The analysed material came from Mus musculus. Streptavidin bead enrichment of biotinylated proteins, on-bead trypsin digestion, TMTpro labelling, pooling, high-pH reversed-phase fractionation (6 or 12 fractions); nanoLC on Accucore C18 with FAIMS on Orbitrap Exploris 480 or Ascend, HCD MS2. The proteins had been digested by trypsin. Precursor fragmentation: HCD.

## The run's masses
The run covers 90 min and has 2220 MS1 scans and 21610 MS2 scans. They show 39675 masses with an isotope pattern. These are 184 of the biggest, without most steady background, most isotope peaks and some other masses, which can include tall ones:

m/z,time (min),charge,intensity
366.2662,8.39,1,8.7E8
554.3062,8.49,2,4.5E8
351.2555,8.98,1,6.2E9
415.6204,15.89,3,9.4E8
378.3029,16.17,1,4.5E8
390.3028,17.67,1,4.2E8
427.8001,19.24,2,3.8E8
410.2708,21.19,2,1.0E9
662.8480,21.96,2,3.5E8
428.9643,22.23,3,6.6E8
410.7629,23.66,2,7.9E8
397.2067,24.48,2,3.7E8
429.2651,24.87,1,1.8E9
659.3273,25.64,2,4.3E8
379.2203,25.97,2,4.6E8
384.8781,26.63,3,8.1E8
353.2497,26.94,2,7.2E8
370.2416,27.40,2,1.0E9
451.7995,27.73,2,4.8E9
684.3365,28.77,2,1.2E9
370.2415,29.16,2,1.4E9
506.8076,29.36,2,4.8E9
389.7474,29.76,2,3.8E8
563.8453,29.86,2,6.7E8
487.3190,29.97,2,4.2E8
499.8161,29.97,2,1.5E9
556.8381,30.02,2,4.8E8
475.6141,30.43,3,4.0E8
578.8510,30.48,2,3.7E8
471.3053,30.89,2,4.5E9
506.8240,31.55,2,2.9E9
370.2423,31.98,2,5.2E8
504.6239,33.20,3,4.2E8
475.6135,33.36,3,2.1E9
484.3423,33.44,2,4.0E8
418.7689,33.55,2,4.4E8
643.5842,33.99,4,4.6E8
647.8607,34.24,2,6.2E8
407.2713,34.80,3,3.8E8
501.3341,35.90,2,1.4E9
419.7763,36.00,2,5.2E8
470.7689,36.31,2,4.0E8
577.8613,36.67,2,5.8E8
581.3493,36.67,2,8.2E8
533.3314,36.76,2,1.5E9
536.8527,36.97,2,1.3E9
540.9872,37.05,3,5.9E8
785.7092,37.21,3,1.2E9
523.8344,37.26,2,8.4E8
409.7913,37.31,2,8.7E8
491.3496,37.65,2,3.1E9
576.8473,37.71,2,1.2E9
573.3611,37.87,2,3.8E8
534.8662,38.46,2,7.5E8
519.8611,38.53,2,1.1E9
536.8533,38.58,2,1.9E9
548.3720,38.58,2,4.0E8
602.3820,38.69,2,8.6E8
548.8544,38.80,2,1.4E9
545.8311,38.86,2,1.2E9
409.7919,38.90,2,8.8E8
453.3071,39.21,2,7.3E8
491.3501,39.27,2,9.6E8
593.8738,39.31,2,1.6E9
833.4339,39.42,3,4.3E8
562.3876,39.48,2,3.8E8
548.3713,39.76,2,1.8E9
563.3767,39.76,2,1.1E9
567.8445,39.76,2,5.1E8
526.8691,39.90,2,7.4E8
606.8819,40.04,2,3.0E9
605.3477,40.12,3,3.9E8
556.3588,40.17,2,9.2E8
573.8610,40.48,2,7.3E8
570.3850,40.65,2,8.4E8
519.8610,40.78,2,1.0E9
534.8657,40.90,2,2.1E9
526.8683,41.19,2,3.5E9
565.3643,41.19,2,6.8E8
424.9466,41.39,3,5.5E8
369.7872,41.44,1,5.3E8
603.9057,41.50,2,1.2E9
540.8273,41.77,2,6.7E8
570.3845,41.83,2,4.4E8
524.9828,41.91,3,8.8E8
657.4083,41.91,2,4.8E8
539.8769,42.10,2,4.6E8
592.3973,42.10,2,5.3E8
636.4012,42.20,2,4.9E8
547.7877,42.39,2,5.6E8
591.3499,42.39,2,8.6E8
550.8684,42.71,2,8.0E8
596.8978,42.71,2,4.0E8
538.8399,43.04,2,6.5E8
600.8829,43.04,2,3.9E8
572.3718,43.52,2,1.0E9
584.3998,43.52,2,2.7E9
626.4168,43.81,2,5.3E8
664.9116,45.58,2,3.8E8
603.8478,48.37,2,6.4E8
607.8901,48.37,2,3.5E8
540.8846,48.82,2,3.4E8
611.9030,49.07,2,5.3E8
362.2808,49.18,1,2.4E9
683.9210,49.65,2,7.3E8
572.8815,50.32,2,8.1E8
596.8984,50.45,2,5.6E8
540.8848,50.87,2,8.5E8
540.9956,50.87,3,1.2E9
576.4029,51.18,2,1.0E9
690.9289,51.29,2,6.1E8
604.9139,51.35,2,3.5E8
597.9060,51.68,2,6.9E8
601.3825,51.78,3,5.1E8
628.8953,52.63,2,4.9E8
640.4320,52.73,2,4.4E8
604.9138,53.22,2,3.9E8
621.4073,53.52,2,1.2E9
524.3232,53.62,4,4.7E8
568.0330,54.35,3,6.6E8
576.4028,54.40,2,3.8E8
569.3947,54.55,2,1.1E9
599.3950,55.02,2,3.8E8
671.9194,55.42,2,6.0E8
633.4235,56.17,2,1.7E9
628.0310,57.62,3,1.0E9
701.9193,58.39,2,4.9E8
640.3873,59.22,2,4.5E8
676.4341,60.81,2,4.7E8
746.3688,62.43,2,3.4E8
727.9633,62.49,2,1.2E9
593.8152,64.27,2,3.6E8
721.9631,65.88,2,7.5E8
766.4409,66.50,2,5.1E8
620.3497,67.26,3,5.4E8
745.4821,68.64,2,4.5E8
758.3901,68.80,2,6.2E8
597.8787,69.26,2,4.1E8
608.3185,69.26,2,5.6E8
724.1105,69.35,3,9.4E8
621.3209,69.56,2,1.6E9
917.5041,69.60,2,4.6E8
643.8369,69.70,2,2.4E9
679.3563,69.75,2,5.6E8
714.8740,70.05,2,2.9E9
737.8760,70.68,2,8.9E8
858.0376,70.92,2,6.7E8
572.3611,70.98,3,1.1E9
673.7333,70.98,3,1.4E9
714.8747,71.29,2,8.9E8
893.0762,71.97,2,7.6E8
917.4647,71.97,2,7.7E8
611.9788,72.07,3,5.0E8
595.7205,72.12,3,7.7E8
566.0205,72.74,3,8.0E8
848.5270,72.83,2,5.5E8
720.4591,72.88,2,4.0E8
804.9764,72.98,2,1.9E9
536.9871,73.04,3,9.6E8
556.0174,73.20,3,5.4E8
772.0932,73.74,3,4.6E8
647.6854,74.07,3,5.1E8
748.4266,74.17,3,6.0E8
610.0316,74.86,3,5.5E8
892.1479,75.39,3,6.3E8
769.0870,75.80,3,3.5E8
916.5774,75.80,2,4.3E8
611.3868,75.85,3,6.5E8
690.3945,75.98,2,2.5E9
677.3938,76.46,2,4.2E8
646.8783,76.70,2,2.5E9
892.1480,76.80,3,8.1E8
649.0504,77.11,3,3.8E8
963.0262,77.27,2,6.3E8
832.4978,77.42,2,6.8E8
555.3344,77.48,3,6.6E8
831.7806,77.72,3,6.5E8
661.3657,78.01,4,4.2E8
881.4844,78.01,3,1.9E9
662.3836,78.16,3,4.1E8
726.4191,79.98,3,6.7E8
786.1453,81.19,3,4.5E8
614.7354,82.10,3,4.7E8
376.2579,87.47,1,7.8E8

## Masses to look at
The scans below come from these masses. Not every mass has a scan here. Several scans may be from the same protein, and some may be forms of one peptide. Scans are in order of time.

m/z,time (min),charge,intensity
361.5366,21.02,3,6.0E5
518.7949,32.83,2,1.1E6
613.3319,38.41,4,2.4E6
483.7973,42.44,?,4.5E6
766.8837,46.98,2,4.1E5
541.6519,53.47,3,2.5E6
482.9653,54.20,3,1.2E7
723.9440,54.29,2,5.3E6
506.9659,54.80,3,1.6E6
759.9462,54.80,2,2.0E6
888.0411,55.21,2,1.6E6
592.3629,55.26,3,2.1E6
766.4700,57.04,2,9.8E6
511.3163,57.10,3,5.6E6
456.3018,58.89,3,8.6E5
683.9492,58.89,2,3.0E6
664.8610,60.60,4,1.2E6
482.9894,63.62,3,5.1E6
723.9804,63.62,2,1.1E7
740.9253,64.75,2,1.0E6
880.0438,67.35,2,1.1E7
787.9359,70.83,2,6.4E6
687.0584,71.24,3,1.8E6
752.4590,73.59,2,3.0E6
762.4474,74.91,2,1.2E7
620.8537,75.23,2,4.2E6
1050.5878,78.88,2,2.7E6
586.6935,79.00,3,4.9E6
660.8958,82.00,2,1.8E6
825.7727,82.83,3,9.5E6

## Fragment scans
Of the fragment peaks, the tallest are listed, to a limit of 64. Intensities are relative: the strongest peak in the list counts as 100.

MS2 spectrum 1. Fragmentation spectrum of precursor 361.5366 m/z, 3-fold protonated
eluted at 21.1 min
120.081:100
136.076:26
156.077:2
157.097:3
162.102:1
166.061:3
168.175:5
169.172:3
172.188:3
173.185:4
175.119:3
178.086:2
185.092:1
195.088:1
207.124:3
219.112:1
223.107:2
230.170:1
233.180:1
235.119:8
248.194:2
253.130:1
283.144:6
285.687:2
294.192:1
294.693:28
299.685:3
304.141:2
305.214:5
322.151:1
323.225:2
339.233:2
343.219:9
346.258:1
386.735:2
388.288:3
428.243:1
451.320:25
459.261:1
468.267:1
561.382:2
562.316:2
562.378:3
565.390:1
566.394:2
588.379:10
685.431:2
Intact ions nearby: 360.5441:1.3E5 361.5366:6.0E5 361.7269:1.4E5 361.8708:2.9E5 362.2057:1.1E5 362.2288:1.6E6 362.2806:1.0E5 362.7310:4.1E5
Peak assignments: nothing assigned
Call: unknown

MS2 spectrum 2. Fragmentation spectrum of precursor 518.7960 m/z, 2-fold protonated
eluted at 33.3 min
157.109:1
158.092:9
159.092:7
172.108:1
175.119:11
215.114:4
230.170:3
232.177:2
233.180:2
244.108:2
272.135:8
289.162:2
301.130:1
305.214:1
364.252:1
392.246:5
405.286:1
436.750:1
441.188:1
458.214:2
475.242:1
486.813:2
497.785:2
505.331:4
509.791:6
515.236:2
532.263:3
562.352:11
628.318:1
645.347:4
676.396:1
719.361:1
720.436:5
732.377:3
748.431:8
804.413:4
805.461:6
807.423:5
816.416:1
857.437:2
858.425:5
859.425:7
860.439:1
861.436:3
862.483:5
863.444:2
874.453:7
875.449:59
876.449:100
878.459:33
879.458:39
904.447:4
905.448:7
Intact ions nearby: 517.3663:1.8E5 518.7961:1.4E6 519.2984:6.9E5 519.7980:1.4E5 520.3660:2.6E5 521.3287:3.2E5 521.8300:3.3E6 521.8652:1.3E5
Peak assignments: y(1) = 175.119, y(3) = 289.162, y(4) = 475.242, y(5) = 532.263, y(6) = 645.347, b(1) = 392.246, b(2) = 505.331, b(3) = 562.352, b(4) = 748.431, b(5) = 805.461, b(6) = 862.483, y(1)-H2O = 157.109, y(1)-NH3 = 158.092, y(2)-NH3 = 215.114, y(3)-NH3 = 272.135, y(4)-NH3 = 458.214, y(5)-NH3 = 515.236, y(6)-NH3 = 628.318, a(1) = 364.252, a(4) = 720.436, precursor-H2O++ = 509.791, internal GWG = 301.130, imm W = 159.092, cleaved tag = 305.214
Call: [TMTpro]-SLGWGGR
Probability correct: 0.99
Alternatives: none close

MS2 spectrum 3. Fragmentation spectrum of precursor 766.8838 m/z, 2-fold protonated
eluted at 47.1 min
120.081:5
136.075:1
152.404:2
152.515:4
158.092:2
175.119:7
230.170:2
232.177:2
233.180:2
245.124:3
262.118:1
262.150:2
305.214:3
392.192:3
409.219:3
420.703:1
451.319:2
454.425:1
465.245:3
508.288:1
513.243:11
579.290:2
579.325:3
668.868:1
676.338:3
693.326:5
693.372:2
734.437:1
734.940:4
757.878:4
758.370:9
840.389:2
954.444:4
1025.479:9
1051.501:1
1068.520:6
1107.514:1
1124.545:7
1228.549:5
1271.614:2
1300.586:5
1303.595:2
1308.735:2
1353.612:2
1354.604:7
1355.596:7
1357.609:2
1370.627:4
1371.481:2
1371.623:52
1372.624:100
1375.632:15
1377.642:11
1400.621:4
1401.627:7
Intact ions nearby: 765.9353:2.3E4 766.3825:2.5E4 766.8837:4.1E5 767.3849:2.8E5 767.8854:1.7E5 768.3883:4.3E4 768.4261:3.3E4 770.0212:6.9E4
Peak assignments: y(1) = 175.119, y(2) = 262.150, y(3) = 409.219, y(4) = 508.288, y(5) = 579.325, y(6) = 693.372, y(9) = 1068.520, b(1) = 465.245, b(2) = 579.290, b(3) = 693.326, b(5) = 954.444, b(6) = 1025.479, b(7) = 1124.545, b(8) = 1271.614, y(1)-NH3 = 158.092, y(2)-NH3 = 245.124, y(3)-NH3 = 392.192, y(6)-NH3 = 676.338, y(9)-NH3 = 1051.501, b(7)-NH3 = 1107.514, precursor-H2O++ = 757.878, precursor-NH3++ = 758.370, imm F = 120.081, cleaved tag = 305.214
Call: [TMTpro]-C[Carbamidomethyl]NNFNAVFSR
Probability correct: 0.99
Alternatives: none close

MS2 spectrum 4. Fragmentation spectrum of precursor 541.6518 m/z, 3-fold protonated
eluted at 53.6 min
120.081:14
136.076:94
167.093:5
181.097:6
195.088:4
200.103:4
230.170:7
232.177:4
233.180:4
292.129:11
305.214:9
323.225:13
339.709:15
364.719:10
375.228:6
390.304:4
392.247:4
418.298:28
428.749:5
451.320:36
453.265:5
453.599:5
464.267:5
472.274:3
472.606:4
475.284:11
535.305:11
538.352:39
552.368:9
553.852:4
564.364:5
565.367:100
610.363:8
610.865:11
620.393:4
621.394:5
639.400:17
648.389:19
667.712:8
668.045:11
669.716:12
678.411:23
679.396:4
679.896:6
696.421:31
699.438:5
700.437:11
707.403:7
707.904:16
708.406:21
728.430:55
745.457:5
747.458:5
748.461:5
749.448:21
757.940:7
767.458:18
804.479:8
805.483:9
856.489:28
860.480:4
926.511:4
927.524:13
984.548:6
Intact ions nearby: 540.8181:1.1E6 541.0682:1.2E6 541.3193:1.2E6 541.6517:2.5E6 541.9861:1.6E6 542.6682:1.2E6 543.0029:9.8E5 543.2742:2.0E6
Peak assignments: y(1) = 451.320, y(2) = 538.352, y(3) = 639.400, y(4) = 696.421, y(5) = 767.458, b(1) = 418.298, b(2) = 565.367, b(3) = 728.430, b(4) = 856.489, b(5) = 927.524, b(6) = 984.548, y(3)-H2O = 621.394, y(4)-H2O = 678.411, y(4)-NH3 = 679.396, y(4)-H2O++ = 339.709, y(5)-H2O = 749.448, y(5)-H2O++ = 375.228, a(1) = 390.304, a(3) = 700.437, internal QA = 200.103, internal YQ = 292.129, imm F = 120.081, imm Y = 136.076, cleaved tag = 305.214
Call: [TMTpro]-IFYQAGTSK[TMTpro]
Probability correct: 0.99
Alternatives: none close

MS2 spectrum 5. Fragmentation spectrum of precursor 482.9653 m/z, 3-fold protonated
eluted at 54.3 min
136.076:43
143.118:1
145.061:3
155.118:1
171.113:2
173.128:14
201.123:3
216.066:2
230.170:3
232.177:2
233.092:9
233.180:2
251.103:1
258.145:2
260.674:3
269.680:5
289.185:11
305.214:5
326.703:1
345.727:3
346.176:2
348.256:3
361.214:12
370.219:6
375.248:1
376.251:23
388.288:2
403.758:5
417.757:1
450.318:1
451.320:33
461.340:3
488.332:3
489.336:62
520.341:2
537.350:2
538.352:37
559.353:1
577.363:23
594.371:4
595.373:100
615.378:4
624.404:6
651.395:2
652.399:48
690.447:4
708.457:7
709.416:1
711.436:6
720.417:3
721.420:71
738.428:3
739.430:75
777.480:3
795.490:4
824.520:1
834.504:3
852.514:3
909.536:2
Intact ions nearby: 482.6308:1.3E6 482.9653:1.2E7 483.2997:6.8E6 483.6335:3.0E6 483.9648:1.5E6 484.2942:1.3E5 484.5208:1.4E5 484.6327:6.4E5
Peak assignments: y(1) = 451.320, y(2) = 538.352, y(2)++ = 269.680, y(3) = 595.373, y(4) = 708.457, y(5) = 795.490, b(1) = 376.251, b(2) = 489.336, b(3) = 652.399, b(4) = 739.430, b(5) = 852.514, b(6) = 909.536, y(2)-H2O = 520.341, y(2)-H2O++ = 260.674, y(3)-H2O = 577.363, y(3)-H2O++ = 289.185, y(4)-H2O = 690.447, y(4)-H2O++ = 345.727, y(5)-H2O = 777.480, b(4)-H2O = 721.420, b(5)-H2O = 834.504, a(1) = 348.256, a(2) = 461.340, a(3) = 624.404, a(4) = 711.436, a(5) = 824.520, internal LG-CO = 143.118, internal GS = 145.061, internal LG = 171.113, internal SL-CO = 173.128, internal SL = 201.123, internal YS-H2O = 233.092, internal YS = 251.103, internal SLG = 258.145, imm Y = 136.076, cleaved tag = 305.214
Call: [TMTpro]-ALYSLGSK[TMTpro]
Probability correct: 0.99
Alternatives: none close

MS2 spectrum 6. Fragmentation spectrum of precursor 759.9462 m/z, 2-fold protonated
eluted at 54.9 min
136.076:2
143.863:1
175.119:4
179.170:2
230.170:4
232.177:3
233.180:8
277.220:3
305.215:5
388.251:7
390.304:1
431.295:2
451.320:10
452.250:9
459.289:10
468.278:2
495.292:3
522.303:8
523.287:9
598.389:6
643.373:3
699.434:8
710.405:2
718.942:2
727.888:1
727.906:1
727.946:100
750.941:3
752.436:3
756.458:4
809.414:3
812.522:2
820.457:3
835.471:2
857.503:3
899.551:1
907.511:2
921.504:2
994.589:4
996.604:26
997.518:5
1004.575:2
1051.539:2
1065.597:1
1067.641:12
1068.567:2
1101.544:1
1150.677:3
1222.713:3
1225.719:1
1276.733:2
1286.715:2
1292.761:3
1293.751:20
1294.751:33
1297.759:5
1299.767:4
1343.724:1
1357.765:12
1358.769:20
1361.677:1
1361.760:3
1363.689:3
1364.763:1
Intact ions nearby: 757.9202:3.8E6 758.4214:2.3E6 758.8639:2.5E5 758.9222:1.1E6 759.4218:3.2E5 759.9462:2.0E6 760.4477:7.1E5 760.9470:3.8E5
Peak assignments: y(1) = 451.320, y(2) = 598.389, y(3) = 699.434, y(4) = 812.522, y(5) = 899.551, y(6) = 996.604, y(7) = 1067.641, b(1) = 452.250, b(2) = 523.287, b(5) = 820.457, b(6) = 921.504, b(7) = 1068.567, b(2)-CH4SO = 459.289, b(4)-CH4SO = 643.373, b(5)-CH4SO = 756.458, b(6)-CH4SO = 857.503, b(7)-CH4SO = 1004.575, a(2) = 495.292, precursor-CH4SO++ = 727.946, precursor-H2O++ = 750.941, cleaved tag = 305.215
Call: [TMTpro]-M[Oxidation]APSLTFK[TMTpro]
Probability correct: 0.99
Alternatives: none close

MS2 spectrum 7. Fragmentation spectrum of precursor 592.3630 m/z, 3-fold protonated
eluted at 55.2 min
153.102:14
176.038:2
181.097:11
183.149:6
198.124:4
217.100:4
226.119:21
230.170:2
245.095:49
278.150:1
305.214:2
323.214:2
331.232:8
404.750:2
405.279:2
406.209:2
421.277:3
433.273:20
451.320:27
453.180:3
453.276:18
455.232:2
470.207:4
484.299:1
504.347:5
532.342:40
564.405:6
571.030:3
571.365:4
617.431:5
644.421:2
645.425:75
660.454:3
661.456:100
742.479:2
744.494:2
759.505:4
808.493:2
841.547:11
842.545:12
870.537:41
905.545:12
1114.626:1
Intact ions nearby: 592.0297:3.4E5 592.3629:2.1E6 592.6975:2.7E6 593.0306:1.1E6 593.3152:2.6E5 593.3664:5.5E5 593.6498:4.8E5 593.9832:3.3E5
Peak assignments: y(1) = 451.320, y(2) = 564.405, y(3) = 661.456, y(3)++ = 331.232, y(4) = 808.493, y(4)++ = 404.750, y(5) = 905.545, y(5)++ = 453.276, b(1) = 433.273, b(2) = 532.342, b(3) = 645.425, b(4) = 742.479, b(5) = 870.537, b(7) = 1114.626, y(4)-CH4SO = 744.494, y(5)-CH4SO = 841.547, y(5)-CH4SO++ = 421.277, a(1) = 405.279, a(2) = 504.347, a(3) = 617.431, a(5) = 842.545, precursor-CH4SO+++ = 571.030, internal PQ-CO = 198.124, internal PM[Oxidation]-CO = 217.100, internal PQ = 226.119, internal PM[Oxidation] = 245.095, internal PM[Oxidation]PI = 455.232, internal PQPM[Oxidation] = 470.207, cleaved tag = 305.214, precursor-CH4SO+++ M+1 = 571.365
Call: [TMTpro]-QVLPQPM[Oxidation]PIK[TMTpro]
Probability correct: 0.99
Alternatives: none close

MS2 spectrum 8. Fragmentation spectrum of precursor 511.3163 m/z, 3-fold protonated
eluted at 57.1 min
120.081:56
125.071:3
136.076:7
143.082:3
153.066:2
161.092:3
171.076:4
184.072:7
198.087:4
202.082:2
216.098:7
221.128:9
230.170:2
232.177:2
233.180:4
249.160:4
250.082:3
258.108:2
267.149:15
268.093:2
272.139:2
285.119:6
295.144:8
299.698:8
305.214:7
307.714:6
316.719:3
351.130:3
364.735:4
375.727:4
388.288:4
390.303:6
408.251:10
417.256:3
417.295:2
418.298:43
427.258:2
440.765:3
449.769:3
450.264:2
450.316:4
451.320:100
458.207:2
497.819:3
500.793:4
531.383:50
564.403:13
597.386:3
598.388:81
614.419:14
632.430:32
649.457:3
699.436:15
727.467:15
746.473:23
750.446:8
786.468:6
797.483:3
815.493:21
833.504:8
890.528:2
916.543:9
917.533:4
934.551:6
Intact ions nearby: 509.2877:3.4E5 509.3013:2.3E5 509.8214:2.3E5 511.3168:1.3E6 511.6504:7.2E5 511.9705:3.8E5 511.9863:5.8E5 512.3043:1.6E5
Peak assignments: y(1) = 451.320, y(2) = 598.388, y(2)++ = 299.698, y(3) = 699.436, y(4) = 786.468, b(1) = 418.298, b(2) = 531.383, b(3) = 632.430, b(4) = 746.473, b(5) = 833.504, b(6) = 934.551, b(3)-H2O = 614.419, b(5)-H2O = 815.493, b(6)-H2O = 916.543, b(6)-NH3 = 917.533, a(1) = 390.303, internal NS-H2O = 184.072, internal TN-H2O = 198.087, internal NS = 202.082, internal TN = 216.098, imm F = 120.081, cleaved tag = 305.214
Call: [TMTpro]-IITNSTFK[TMTpro]
Probability correct: 0.99
Alternatives: none close

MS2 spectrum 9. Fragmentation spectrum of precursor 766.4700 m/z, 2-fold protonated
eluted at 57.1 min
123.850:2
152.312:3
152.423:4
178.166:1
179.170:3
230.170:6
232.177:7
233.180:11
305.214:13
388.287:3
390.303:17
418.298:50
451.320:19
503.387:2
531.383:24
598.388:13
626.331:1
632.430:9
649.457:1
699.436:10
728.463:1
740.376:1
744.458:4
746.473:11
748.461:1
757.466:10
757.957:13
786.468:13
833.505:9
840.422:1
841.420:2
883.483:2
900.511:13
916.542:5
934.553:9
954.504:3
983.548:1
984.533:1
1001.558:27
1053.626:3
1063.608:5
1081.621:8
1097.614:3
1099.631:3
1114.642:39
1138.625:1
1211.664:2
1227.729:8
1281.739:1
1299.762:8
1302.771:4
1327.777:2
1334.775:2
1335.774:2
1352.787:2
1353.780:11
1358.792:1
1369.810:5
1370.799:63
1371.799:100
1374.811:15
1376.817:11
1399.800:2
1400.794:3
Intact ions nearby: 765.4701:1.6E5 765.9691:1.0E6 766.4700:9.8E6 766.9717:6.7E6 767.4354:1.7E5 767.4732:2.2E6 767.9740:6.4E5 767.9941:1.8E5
The same neutral mass as scan 8, in a different charge state and at about the same time. Recurring here: that scan's b(3), b(4), b(5), b(6), y(1), y(2), y(3) and y(4).
Peak assignments: y(1) = 451.320, y(2) = 598.388, y(3) = 699.436, y(4) = 786.468, y(5) = 900.511, y(6) = 1001.558, y(7) = 1114.642, b(1) = 418.298, b(2) = 531.383, b(3) = 632.430, b(4) = 746.473, b(5) = 833.505, b(6) = 934.553, b(7) = 1081.621, y(5)-NH3 = 883.483, y(6)-H2O = 983.548, y(6)-NH3 = 984.533, y(7)-NH3 = 1097.614, b(4)-H2O = 728.463, b(6)-H2O = 916.542, b(7)-H2O = 1063.608, a(1) = 390.303, a(2) = 503.387, a(7) = 1053.626, precursor-H2O++ = 757.466, precursor-NH3++ = 757.957, cleaved tag = 305.214
Call: [TMTpro]-IITNSTFK[TMTpro]
Probability correct: 0.99
Alternatives: none close

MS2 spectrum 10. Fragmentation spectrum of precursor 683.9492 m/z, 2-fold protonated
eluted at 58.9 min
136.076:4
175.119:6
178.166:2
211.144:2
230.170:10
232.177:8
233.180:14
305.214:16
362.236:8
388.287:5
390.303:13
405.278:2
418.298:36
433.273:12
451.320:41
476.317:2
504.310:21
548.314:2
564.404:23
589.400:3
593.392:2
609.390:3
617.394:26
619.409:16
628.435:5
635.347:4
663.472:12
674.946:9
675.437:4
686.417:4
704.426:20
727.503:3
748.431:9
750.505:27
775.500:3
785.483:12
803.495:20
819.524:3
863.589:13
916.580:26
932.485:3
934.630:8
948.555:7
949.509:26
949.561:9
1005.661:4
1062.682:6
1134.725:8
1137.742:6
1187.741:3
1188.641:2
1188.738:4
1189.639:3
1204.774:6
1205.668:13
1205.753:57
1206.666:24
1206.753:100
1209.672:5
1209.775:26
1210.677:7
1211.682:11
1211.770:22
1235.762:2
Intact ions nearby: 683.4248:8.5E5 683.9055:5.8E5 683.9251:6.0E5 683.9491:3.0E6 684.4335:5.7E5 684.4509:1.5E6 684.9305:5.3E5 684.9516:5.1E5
Peak assignments: y(1) = 451.320, y(2) = 564.404, y(3) = 663.472, y(4) = 750.505, y(5) = 863.589, y(6) = 934.630, y(7) = 1005.661, b(1) = 362.236, b(2) = 433.273, b(3) = 504.310, b(4) = 617.394, b(5) = 704.426, b(6) = 803.495, b(7) = 916.580, b(5)-H2O = 686.417, b(6)-H2O = 785.483, a(2) = 405.278, a(3) = 476.317, a(4) = 589.400, a(6) = 775.500, precursor-H2O++ = 674.946, precursor-NH3++ = 675.437, cleaved tag = 305.214
Call: [TMTpro]-GAALSVLK[TMTpro]
Probability correct: 0.99
Alternatives: none close

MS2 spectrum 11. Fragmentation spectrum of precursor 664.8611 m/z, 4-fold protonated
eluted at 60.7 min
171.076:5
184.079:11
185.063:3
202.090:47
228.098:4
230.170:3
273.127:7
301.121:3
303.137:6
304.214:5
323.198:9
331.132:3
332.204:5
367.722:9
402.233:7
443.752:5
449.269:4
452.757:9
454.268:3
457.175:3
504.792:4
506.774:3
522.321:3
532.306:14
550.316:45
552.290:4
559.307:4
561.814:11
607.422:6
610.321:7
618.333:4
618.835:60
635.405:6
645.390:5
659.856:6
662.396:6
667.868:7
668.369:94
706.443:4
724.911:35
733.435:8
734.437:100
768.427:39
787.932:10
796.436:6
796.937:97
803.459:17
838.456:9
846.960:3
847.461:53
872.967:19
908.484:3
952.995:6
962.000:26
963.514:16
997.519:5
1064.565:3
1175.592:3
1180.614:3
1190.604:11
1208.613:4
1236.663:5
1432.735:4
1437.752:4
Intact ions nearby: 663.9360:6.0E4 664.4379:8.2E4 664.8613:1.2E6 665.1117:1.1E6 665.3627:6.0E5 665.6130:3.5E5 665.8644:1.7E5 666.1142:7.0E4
Peak assignments: nothing assigned
Call: not identified

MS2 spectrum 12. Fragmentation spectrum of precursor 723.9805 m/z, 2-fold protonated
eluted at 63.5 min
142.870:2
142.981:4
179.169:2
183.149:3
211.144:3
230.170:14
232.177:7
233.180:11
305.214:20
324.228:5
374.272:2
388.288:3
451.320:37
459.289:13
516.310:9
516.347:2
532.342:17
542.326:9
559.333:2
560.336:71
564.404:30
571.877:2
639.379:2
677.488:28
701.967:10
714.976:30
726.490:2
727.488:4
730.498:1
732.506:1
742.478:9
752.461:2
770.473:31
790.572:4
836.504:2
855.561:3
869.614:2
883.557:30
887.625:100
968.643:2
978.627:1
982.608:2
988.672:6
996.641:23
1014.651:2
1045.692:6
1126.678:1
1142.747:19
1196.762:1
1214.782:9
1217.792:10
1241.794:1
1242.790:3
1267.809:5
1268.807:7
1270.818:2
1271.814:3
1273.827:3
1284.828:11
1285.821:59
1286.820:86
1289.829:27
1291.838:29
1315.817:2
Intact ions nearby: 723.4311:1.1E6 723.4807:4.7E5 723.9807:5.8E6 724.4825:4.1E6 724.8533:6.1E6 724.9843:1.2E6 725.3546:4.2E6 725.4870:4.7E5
Peak assignments: y(1) = 451.320, y(2) = 564.404, y(3) = 677.488, y(4) = 790.572, y(5) = 887.625, y(6) = 988.672, y(7) = 1045.692, b(2) = 459.289, b(3) = 560.336, b(5) = 770.473, b(6) = 883.557, b(7) = 996.641, b(3)-H2O = 542.326, b(4)-H2O = 639.379, b(5)-H2O = 752.461, b(7)-H2O = 978.627, a(1) = 374.272, a(3) = 532.342, a(5) = 742.478, a(6) = 855.561, a(7) = 968.643, precursor-H2O++ = 714.976, internal PI-CO = 183.149, internal PI = 211.144, internal PII = 324.228, cleaved tag = 305.214
Call: [TMTpro]-PGTPIILK[TMTpro]
Probability correct: 0.99
Alternatives: none close

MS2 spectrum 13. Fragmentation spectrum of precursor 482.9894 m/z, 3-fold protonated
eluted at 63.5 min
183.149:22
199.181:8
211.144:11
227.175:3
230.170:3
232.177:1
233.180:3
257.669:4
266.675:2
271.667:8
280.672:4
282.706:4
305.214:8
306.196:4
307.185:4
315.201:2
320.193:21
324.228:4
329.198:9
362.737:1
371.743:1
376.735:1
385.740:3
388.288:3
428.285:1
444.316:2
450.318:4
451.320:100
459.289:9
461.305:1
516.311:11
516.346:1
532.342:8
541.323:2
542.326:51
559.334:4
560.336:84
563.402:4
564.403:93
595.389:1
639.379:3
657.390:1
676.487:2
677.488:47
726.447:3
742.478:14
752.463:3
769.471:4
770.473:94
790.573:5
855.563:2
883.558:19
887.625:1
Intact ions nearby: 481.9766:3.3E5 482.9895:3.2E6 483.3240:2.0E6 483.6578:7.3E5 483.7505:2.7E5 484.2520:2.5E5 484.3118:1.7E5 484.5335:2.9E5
The same neutral mass as scan 12, in a different charge state and at about the same time. The peaks in common include that scan's b(3), b(5), b(6), y(1), y(2), y(3), y(4) and y(5).
Peak assignments: y(1) = 451.320, y(2) = 564.403, y(2)++ = 282.706, y(3) = 677.488, y(4) = 790.573, y(5) = 887.625, y(5)++ = 444.316, b(2) = 459.289, b(3) = 560.336, b(4) = 657.390, b(5) = 770.473, b(6) = 883.558, b(3)-H2O = 542.326, b(4)-H2O = 639.379, b(5)-H2O = 752.463, a(3) = 532.342, a(5) = 742.478, a(6) = 855.563, internal PI-CO = 183.149, internal II-CO = 199.181, internal PI = 211.144, internal II = 227.175, internal PII = 324.228, cleaved tag = 305.214
Call: [TMTpro]-PGTPIILK[TMTpro]
Probability correct: 0.99
Alternatives: none close

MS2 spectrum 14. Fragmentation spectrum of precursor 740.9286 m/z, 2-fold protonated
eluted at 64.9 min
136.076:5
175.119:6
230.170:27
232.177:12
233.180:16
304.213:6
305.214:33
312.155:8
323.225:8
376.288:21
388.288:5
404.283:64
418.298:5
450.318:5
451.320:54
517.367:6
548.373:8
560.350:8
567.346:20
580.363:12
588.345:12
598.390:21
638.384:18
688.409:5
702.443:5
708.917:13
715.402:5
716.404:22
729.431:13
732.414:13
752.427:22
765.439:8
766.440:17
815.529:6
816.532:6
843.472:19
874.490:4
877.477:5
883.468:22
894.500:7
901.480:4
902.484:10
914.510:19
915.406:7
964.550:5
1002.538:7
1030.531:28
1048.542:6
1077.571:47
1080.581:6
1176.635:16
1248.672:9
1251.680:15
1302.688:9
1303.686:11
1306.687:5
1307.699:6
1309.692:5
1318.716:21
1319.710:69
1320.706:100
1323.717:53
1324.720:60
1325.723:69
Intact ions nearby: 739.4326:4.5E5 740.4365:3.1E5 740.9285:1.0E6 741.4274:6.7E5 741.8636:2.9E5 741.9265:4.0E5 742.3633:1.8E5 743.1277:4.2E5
Peak assignments: y(1) = 451.320, y(2) = 598.390, y(3) = 729.431, y(4) = 843.472, y(5) = 914.510, y(6) = 1077.571, b(1) = 404.283, b(2) = 567.346, b(3) = 638.384, b(4) = 752.427, b(5) = 883.468, b(6) = 1030.531, a(1) = 376.288, a(6) = 1002.538, precursor-NH3++ = 732.414, imm Y = 136.076, cleaved tag = 305.214
Call: [TMTpro]-VYANMFK[TMTpro]
Probability correct: 0.99
Alternatives: none close

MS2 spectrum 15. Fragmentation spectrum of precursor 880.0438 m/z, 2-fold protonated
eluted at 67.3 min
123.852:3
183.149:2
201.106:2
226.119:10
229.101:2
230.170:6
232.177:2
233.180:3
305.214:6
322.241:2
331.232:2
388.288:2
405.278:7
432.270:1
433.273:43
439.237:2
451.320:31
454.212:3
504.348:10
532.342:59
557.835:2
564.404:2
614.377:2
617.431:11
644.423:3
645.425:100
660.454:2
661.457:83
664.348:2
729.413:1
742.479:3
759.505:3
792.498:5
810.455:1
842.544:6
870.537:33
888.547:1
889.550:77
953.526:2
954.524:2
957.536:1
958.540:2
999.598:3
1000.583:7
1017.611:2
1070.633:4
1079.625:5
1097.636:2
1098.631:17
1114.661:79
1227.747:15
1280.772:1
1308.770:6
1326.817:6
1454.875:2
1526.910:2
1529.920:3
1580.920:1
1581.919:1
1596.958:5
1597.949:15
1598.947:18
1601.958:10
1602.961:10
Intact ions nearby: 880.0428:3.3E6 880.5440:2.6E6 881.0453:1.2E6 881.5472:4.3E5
Compared with scan 7, the neutral mass is about 15.99 Da lighter. Recurring here: that scan's b(1), b(2), b(3), b(4), b(5), y(1), y(2) and y(3). Shifted by that mass: scan 7's b(7) to 1098.631, y(4) to 792.498, y(5) to 889.550.
Peak assignments: y(1) = 451.320, y(2) = 564.404, y(3) = 661.457, y(4) = 792.498, y(5) = 889.550, y(6) = 1017.611, y(7) = 1114.661, y(7)++ = 557.835, y(8) = 1227.747, y(8)++ = 614.377, y(9) = 1326.817, b(1) = 433.273, b(2) = 532.342, b(3) = 645.425, b(4) = 742.479, b(5) = 870.537, b(7) = 1098.631, b(9) = 1308.770, y(6)-NH3 = 1000.583, y(7)-NH3 = 1097.636, a(1) = 405.278, a(2) = 504.348, a(3) = 617.431, a(5) = 842.544, a(7) = 1070.633, a(9) = 1280.772, internal PM-CO = 201.106, internal PQ = 226.119, internal PM = 229.101, internal PMPI = 439.237, internal PQPM = 454.212, internal PQPMPI = 664.348, cleaved tag = 305.214
Call: [TMTpro]-QVLPQPMPIK[TMTpro]
Probability correct: 0.99
Alternatives: none close

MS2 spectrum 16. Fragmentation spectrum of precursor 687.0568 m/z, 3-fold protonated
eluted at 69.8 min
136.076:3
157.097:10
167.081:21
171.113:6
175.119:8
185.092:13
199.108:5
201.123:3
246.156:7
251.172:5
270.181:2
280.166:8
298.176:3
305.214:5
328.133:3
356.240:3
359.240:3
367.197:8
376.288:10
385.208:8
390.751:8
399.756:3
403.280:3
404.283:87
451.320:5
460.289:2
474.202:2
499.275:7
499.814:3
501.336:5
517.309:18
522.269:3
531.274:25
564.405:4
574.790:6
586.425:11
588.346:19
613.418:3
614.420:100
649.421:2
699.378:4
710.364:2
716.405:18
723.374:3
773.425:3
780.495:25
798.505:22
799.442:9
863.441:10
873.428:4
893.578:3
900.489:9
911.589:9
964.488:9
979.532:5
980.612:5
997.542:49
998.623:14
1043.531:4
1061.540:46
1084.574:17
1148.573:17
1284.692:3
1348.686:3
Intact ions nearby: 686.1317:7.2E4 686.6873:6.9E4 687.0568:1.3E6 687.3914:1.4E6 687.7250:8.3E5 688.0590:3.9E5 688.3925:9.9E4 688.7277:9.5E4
Peak assignments: y(1) = 175.119, y(2) = 246.156, y(3) = 359.240, y(4) = 460.289, y(5) = 517.309, y(6) = 588.346, y(7) = 716.405, y(8) = 863.441, y(9) = 964.488, y(10) = 1061.540, y(10)++ = 531.274, y(11) = 1148.573, y(11)++ = 574.790, y(13) = 1348.686, y(14)++ = 723.374, b(1) = 404.283, b(2) = 501.336, b(3) = 614.420, b(5) = 798.505, b(6) = 911.589, b(7) = 998.623, y(7)-NH3 = 699.378, y(8)-CH4SO = 799.442, y(9)-CH4SO = 900.489, y(10)-CH4SO = 997.542, y(10)-H2O = 1043.531, y(10)-CH4SO++ = 499.275, y(10)-H2O++ = 522.269, y(11)-CH4SO = 1084.574, y(13)-CH4SO = 1284.692, b(5)-H2O = 780.495, b(6)-H2O = 893.578, b(7)-H2O = 980.612, a(1) = 376.288, a(3) = 586.425, internal PS-CO = 157.097, internal PS-H2O = 167.081, internal PT-CO = 171.113, internal PS = 185.092, internal PT = 199.108, internal SL = 201.123, internal LPS-H2O = 280.166, internal LPS = 298.176, internal PSLS = 385.208, internal PTM[Oxidation]Q = 474.202, cleaved tag = 305.214
Call: [TMTpro]-VPLPSLSPTM[Oxidation]QAGTIAR
Probability correct: 0.99
Alternatives: none close

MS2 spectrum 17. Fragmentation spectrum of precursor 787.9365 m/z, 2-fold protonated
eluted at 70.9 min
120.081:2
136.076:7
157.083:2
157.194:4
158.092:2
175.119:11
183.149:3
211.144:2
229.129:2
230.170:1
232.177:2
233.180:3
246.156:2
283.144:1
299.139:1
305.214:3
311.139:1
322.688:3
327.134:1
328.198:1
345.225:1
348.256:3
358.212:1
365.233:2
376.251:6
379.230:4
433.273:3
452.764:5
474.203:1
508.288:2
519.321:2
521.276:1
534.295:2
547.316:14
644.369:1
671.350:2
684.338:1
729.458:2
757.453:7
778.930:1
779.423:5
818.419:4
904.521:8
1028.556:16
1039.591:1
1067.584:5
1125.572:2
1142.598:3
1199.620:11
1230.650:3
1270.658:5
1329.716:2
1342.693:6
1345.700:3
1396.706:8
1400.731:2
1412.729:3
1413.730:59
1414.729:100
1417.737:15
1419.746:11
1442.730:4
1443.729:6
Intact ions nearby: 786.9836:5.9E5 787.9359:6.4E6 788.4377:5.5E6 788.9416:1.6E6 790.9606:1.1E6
Peak assignments: y(1) = 175.119, y(2) = 246.156, y(3) = 345.225, y(4) = 508.288, y(5) = 671.350, y(6) = 818.419, y(8) = 1028.556, y(9) = 1142.598, y(10) = 1199.620, b(1) = 376.251, b(2) = 433.273, b(3) = 547.316, b(4) = 644.369, b(5) = 757.453, b(6) = 904.521, b(7) = 1067.584, b(8) = 1230.650, b(9) = 1329.716, y(1)-NH3 = 158.092, y(2)-NH3 = 229.129, y(3)-NH3 = 328.198, y(9)-NH3 = 1125.572, a(1) = 348.256, a(3) = 519.321, a(5) = 729.458, a(7) = 1039.591, precursor-H2O++ = 778.930, precursor-NH3++ = 779.423, internal PIF = 358.212, internal FYY = 474.203, internal PIFY = 521.276, internal PIFYY = 684.338, imm F = 120.081, imm Y = 136.076, cleaved tag = 305.214
Call: [TMTpro]-AGNPIFYYVAR
Probability correct: 0.99
Alternatives: none close

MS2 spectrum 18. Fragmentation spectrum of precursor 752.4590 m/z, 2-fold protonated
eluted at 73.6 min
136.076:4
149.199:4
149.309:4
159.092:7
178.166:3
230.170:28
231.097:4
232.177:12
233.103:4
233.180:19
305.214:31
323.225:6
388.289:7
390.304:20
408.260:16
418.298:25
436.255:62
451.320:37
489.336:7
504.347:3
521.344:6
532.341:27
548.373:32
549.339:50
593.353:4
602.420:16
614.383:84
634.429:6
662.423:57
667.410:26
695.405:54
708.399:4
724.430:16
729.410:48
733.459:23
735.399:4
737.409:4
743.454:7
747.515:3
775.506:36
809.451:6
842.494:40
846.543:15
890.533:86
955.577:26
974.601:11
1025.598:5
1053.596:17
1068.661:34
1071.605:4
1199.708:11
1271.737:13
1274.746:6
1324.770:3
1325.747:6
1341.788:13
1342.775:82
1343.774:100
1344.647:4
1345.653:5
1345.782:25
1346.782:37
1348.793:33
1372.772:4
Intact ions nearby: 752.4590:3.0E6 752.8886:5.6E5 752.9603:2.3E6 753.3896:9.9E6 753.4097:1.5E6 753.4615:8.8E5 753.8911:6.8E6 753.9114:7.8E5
Peak assignments: y(1) = 451.320, y(2) = 614.383, y(3) = 729.410, y(4) = 842.494, y(5) = 955.577, y(6) = 1068.661, b(1) = 436.255, b(2) = 549.339, b(3) = 662.423, b(4) = 775.506, b(5) = 890.533, b(6) = 1053.596, a(1) = 408.260, a(2) = 521.344, a(3) = 634.429, a(4) = 747.515, a(6) = 1025.598, precursor-H2O++ = 743.454, imm Y = 136.076, cleaved tag = 305.214
Call: [TMTpro]-MLLIDYK[TMTpro]
Probability correct: 0.99
Alternatives: none close

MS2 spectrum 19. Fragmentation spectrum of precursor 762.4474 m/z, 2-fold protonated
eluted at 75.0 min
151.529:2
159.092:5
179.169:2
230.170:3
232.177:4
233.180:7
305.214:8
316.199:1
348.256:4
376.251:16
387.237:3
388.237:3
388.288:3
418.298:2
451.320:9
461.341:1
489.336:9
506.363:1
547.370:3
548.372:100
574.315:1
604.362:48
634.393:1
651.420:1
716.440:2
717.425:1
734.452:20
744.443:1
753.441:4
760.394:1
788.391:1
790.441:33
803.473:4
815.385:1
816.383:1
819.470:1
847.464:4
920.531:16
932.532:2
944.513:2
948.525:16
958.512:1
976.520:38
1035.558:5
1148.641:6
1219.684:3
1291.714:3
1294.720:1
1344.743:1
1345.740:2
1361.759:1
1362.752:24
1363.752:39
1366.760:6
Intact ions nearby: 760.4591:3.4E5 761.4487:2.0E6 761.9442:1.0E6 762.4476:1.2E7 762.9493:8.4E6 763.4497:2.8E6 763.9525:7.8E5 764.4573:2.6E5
Peak assignments: y(1) = 451.320, y(2) = 548.372, y(3) = 734.452, y(4) = 920.531, y(5) = 1035.558, y(6) = 1148.641, b(1) = 376.251, b(2) = 489.336, b(3) = 604.362, b(4) = 790.441, b(5) = 976.520, y(3)-H2O = 716.440, y(3)-NH3 = 717.425, b(5)-H2O = 958.512, a(1) = 348.256, a(2) = 461.341, a(5) = 948.525, precursor-H2O++ = 753.441, imm W = 159.092, cleaved tag = 305.214
Call: [TMTpro]-ALDWWPK[TMTpro]
Probability correct: 0.99
Alternatives: none close

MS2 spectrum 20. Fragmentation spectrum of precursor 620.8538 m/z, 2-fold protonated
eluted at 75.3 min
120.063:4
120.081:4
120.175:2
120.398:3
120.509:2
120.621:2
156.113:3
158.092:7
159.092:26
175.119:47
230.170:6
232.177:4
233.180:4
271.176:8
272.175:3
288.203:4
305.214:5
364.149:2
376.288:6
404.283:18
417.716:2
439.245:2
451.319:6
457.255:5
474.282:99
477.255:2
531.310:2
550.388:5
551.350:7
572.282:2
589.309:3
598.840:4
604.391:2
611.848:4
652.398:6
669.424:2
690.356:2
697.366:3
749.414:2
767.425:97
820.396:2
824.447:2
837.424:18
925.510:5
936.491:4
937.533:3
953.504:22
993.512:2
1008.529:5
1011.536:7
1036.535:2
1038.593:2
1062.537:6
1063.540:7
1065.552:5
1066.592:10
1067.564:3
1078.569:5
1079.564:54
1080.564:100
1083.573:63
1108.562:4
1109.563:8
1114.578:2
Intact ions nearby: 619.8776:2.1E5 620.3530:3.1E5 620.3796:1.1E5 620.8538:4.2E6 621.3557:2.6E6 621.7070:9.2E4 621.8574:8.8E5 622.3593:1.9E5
Peak assignments: y(1) = 175.119, y(2) = 288.203, y(3) = 474.282, y(4) = 589.309, y(5) = 690.356, y(6) = 837.424, b(1) = 404.283, b(2) = 551.350, b(3) = 652.398, b(4) = 767.425, b(5) = 953.504, b(6) = 1066.592, y(1)-NH3 = 158.092, y(2)-NH3 = 271.176, y(3)-NH3 = 457.255, y(4)-NH3 = 572.282, y(6)-NH3 = 820.396, b(4)-H2O = 749.414, a(1) = 376.288, a(5) = 925.510, a(6) = 1038.593, precursor-H2O++ = 611.848, internal FTD = 364.149, imm F = 120.081, imm W = 159.092, cleaved tag = 305.214
Call: [TMTpro]-VFTDWLR
Probability correct: 0.99
Alternatives: none close

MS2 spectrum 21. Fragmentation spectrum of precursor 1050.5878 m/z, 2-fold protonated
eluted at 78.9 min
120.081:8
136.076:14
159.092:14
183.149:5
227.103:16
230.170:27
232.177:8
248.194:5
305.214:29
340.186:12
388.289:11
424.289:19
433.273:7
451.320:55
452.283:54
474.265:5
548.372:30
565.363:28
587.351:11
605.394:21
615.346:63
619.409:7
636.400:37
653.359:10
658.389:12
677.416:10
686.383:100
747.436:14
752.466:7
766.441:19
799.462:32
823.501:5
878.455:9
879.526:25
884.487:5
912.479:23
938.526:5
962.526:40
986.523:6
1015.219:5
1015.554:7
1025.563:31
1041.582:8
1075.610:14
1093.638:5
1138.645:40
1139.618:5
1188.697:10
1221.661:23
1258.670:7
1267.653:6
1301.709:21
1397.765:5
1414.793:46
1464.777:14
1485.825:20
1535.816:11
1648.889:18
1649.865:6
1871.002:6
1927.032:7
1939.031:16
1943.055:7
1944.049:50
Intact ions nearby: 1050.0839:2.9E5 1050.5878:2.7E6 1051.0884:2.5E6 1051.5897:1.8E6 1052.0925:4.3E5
Peak assignments: y(1) = 451.320, y(2) = 565.363, y(3) = 636.400, y(4) = 799.462, y(5) = 962.526, y(6) = 1075.610, y(7) = 1188.697, y(9) = 1414.793, y(10) = 1485.825, y(11) = 1648.889, b(1) = 452.283, b(2) = 615.346, b(3) = 686.383, b(5) = 912.479, b(6) = 1025.563, b(7) = 1138.645, b(8) = 1301.709, b(9) = 1464.777, b(10) = 1535.816, b(11) = 1649.865, y(9)-NH3 = 1397.765, a(1) = 424.289, a(2) = 587.351, a(3) = 658.389, a(5) = 884.487, precursor-H2O++ = 1041.582, internal PE = 227.103, internal PEL = 340.186, imm F = 120.081, imm Y = 136.076, cleaved tag = 305.214
Call: [TMTpro]-FYAPELLYYANK[TMTpro]
Probability correct: 0.99
Alternatives: none close

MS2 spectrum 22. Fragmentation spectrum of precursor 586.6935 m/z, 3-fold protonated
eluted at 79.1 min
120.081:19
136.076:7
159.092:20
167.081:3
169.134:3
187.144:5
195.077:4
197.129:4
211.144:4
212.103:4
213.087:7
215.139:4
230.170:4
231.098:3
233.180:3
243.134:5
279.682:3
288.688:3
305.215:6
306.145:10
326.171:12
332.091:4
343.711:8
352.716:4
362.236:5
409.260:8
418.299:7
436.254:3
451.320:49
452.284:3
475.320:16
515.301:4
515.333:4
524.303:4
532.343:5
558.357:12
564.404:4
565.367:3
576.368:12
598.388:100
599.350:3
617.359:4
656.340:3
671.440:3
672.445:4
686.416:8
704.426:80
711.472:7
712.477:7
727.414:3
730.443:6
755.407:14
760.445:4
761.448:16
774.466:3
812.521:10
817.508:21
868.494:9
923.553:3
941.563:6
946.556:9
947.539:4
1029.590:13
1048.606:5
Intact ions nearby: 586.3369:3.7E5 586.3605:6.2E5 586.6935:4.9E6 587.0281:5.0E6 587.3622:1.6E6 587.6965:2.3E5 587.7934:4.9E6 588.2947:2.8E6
Peak assignments: y(1) = 451.320, y(2) = 598.388, y(3) = 711.472, y(4) = 812.521, y(5) = 941.563, b(1) = 362.236, b(2) = 475.320, b(3) = 576.368, b(4) = 704.426, b(5) = 817.508, b(6) = 946.556, y(5)-H2O = 923.553, b(3)-H2O = 558.357, b(4)-H2O = 686.416, b(7)-H2O = 1029.590, internal LT-CO = 187.144, internal LT-H2O = 197.129, internal ET-H2O = 213.087, internal LT = 215.139, internal ET = 231.098, internal IE = 243.134, imm F = 120.081, cleaved tag = 305.215
Call: [TMTpro]-GLTQIETLFK[TMTpro]
Probability correct: 0.99
Alternatives: none close

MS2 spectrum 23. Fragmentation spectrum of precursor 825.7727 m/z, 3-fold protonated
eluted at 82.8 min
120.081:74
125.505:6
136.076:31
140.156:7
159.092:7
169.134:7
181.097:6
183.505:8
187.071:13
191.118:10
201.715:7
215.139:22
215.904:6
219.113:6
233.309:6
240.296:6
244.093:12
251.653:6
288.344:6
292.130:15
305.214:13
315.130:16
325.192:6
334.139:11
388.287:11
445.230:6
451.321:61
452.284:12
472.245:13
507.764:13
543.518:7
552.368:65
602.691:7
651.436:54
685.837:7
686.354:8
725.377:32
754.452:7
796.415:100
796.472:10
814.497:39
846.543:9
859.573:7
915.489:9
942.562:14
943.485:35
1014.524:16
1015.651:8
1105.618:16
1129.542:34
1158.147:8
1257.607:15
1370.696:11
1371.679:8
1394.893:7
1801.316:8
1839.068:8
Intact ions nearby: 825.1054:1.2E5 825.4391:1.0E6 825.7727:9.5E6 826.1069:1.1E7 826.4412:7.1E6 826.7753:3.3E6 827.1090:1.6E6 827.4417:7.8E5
Peak assignments: y(1) = 451.321, y(2) = 552.368, y(3) = 651.436, y(4) = 814.497, y(5) = 942.562, y(6) = 1105.618, b(1) = 452.284, b(4) = 725.377, b(5) = 796.415, b(6) = 943.485, b(7) = 1014.524, b(8) = 1129.542, b(9) = 1257.607, b(10) = 1370.696, a(6) = 915.489, internal AD = 187.071, internal AF-CO = 191.118, internal AF = 219.113, internal DQ = 244.093, internal YQ = 292.130, internal ADQ = 315.130, internal DAF = 334.139, imm F = 120.081, imm Y = 136.076, cleaved tag = 305.214
Call: [TMTpro]-FSADAFADQLYQYVTK[TMTpro]
Probability correct: 0.99
Alternatives: none close

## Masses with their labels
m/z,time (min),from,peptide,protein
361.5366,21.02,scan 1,not assigned,-
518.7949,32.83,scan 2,[TMTpro]-SLGWGGR,Alg2
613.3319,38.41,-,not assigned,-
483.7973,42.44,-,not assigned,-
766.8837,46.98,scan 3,[TMTpro]-C[Carbamidomethyl]NNFNAVFSR,Nf1
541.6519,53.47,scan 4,[TMTpro]-IFYQAGTSK[TMTpro],Nf1
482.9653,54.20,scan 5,[TMTpro]-ALYSLGSK[TMTpro],Adprh
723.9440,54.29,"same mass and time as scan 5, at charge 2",[TMTpro]-ALYSLGSK[TMTpro],Adprh
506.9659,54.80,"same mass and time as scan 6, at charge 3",[TMTpro]-M[Oxidation]APSLTFK[TMTpro],Nf1
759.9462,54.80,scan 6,[TMTpro]-M[Oxidation]APSLTFK[TMTpro],Nf1
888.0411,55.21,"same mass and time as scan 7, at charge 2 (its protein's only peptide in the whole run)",[TMTpro]-QVLPQPM[Oxidation]PIK[TMTpro],Rph3a (rests on one peptide)
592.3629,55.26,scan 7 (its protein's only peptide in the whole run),[TMTpro]-QVLPQPM[Oxidation]PIK[TMTpro],Rph3a (rests on one peptide)
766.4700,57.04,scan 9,[TMTpro]-IITNSTFK[TMTpro],a variant or close relative of Nf1
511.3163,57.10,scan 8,[TMTpro]-IITNSTFK[TMTpro],a variant or close relative of Nf1
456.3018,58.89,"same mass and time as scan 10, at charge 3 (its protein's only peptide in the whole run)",[TMTpro]-GAALSVLK[TMTpro],Usp35 (rests on one peptide)
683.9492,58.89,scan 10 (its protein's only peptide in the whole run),[TMTpro]-GAALSVLK[TMTpro],Usp35 (rests on one peptide)
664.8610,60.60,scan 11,not assigned,-
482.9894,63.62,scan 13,[TMTpro]-PGTPIILK[TMTpro],Plxna4
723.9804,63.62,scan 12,[TMTpro]-PGTPIILK[TMTpro],Plxna4
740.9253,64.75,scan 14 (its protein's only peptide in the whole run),[TMTpro]-VYANMFK[TMTpro],Fkbp5 (rests on one peptide)
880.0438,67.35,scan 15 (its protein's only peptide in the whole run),[TMTpro]-QVLPQPMPIK[TMTpro],Rph3a (rests on one peptide)
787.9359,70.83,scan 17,[TMTpro]-AGNPIFYYVAR,Nf1
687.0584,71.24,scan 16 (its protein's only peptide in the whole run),[TMTpro]-VPLPSLSPTM[Oxidation]QAGTIAR,Dlat (rests on one peptide)
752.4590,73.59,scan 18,[TMTpro]-MLLIDYK[TMTpro],Plxna4
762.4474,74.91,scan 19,[TMTpro]-ALDWWPK[TMTpro],Nf1
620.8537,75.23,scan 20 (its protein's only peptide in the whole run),[TMTpro]-VFTDWLR,Brat1 (rests on one peptide)
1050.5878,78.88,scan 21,[TMTpro]-FYAPELLYYANK[TMTpro],"ALB of Bos taurus, a contaminant"
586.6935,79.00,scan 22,[TMTpro]-GLTQIETLFK[TMTpro],Ckb
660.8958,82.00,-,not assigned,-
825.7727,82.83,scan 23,[TMTpro]-FSADAFADQLYQYVTK[TMTpro],Alg2

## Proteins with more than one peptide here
- Scans 2 and 23: 2 peptides of Alpha-1,3/1,6-mannosyltransferase ALG2 (Alg2, Q9DBE8). These scans cover residues 78-84 and 398-413 of its 415 residues.
- Scans 3, 4, 6, 8, 9, 17 and 19: 6 peptides of Neurofibromin (Nf1, Q04690) or of its close relatives.
- Scans 12, 13 and 18: 2 peptides of Plexin-A4 (Plxna4, Q80UG2). These scans cover residues 116-122 and 1156-1163 of its 1893 residues.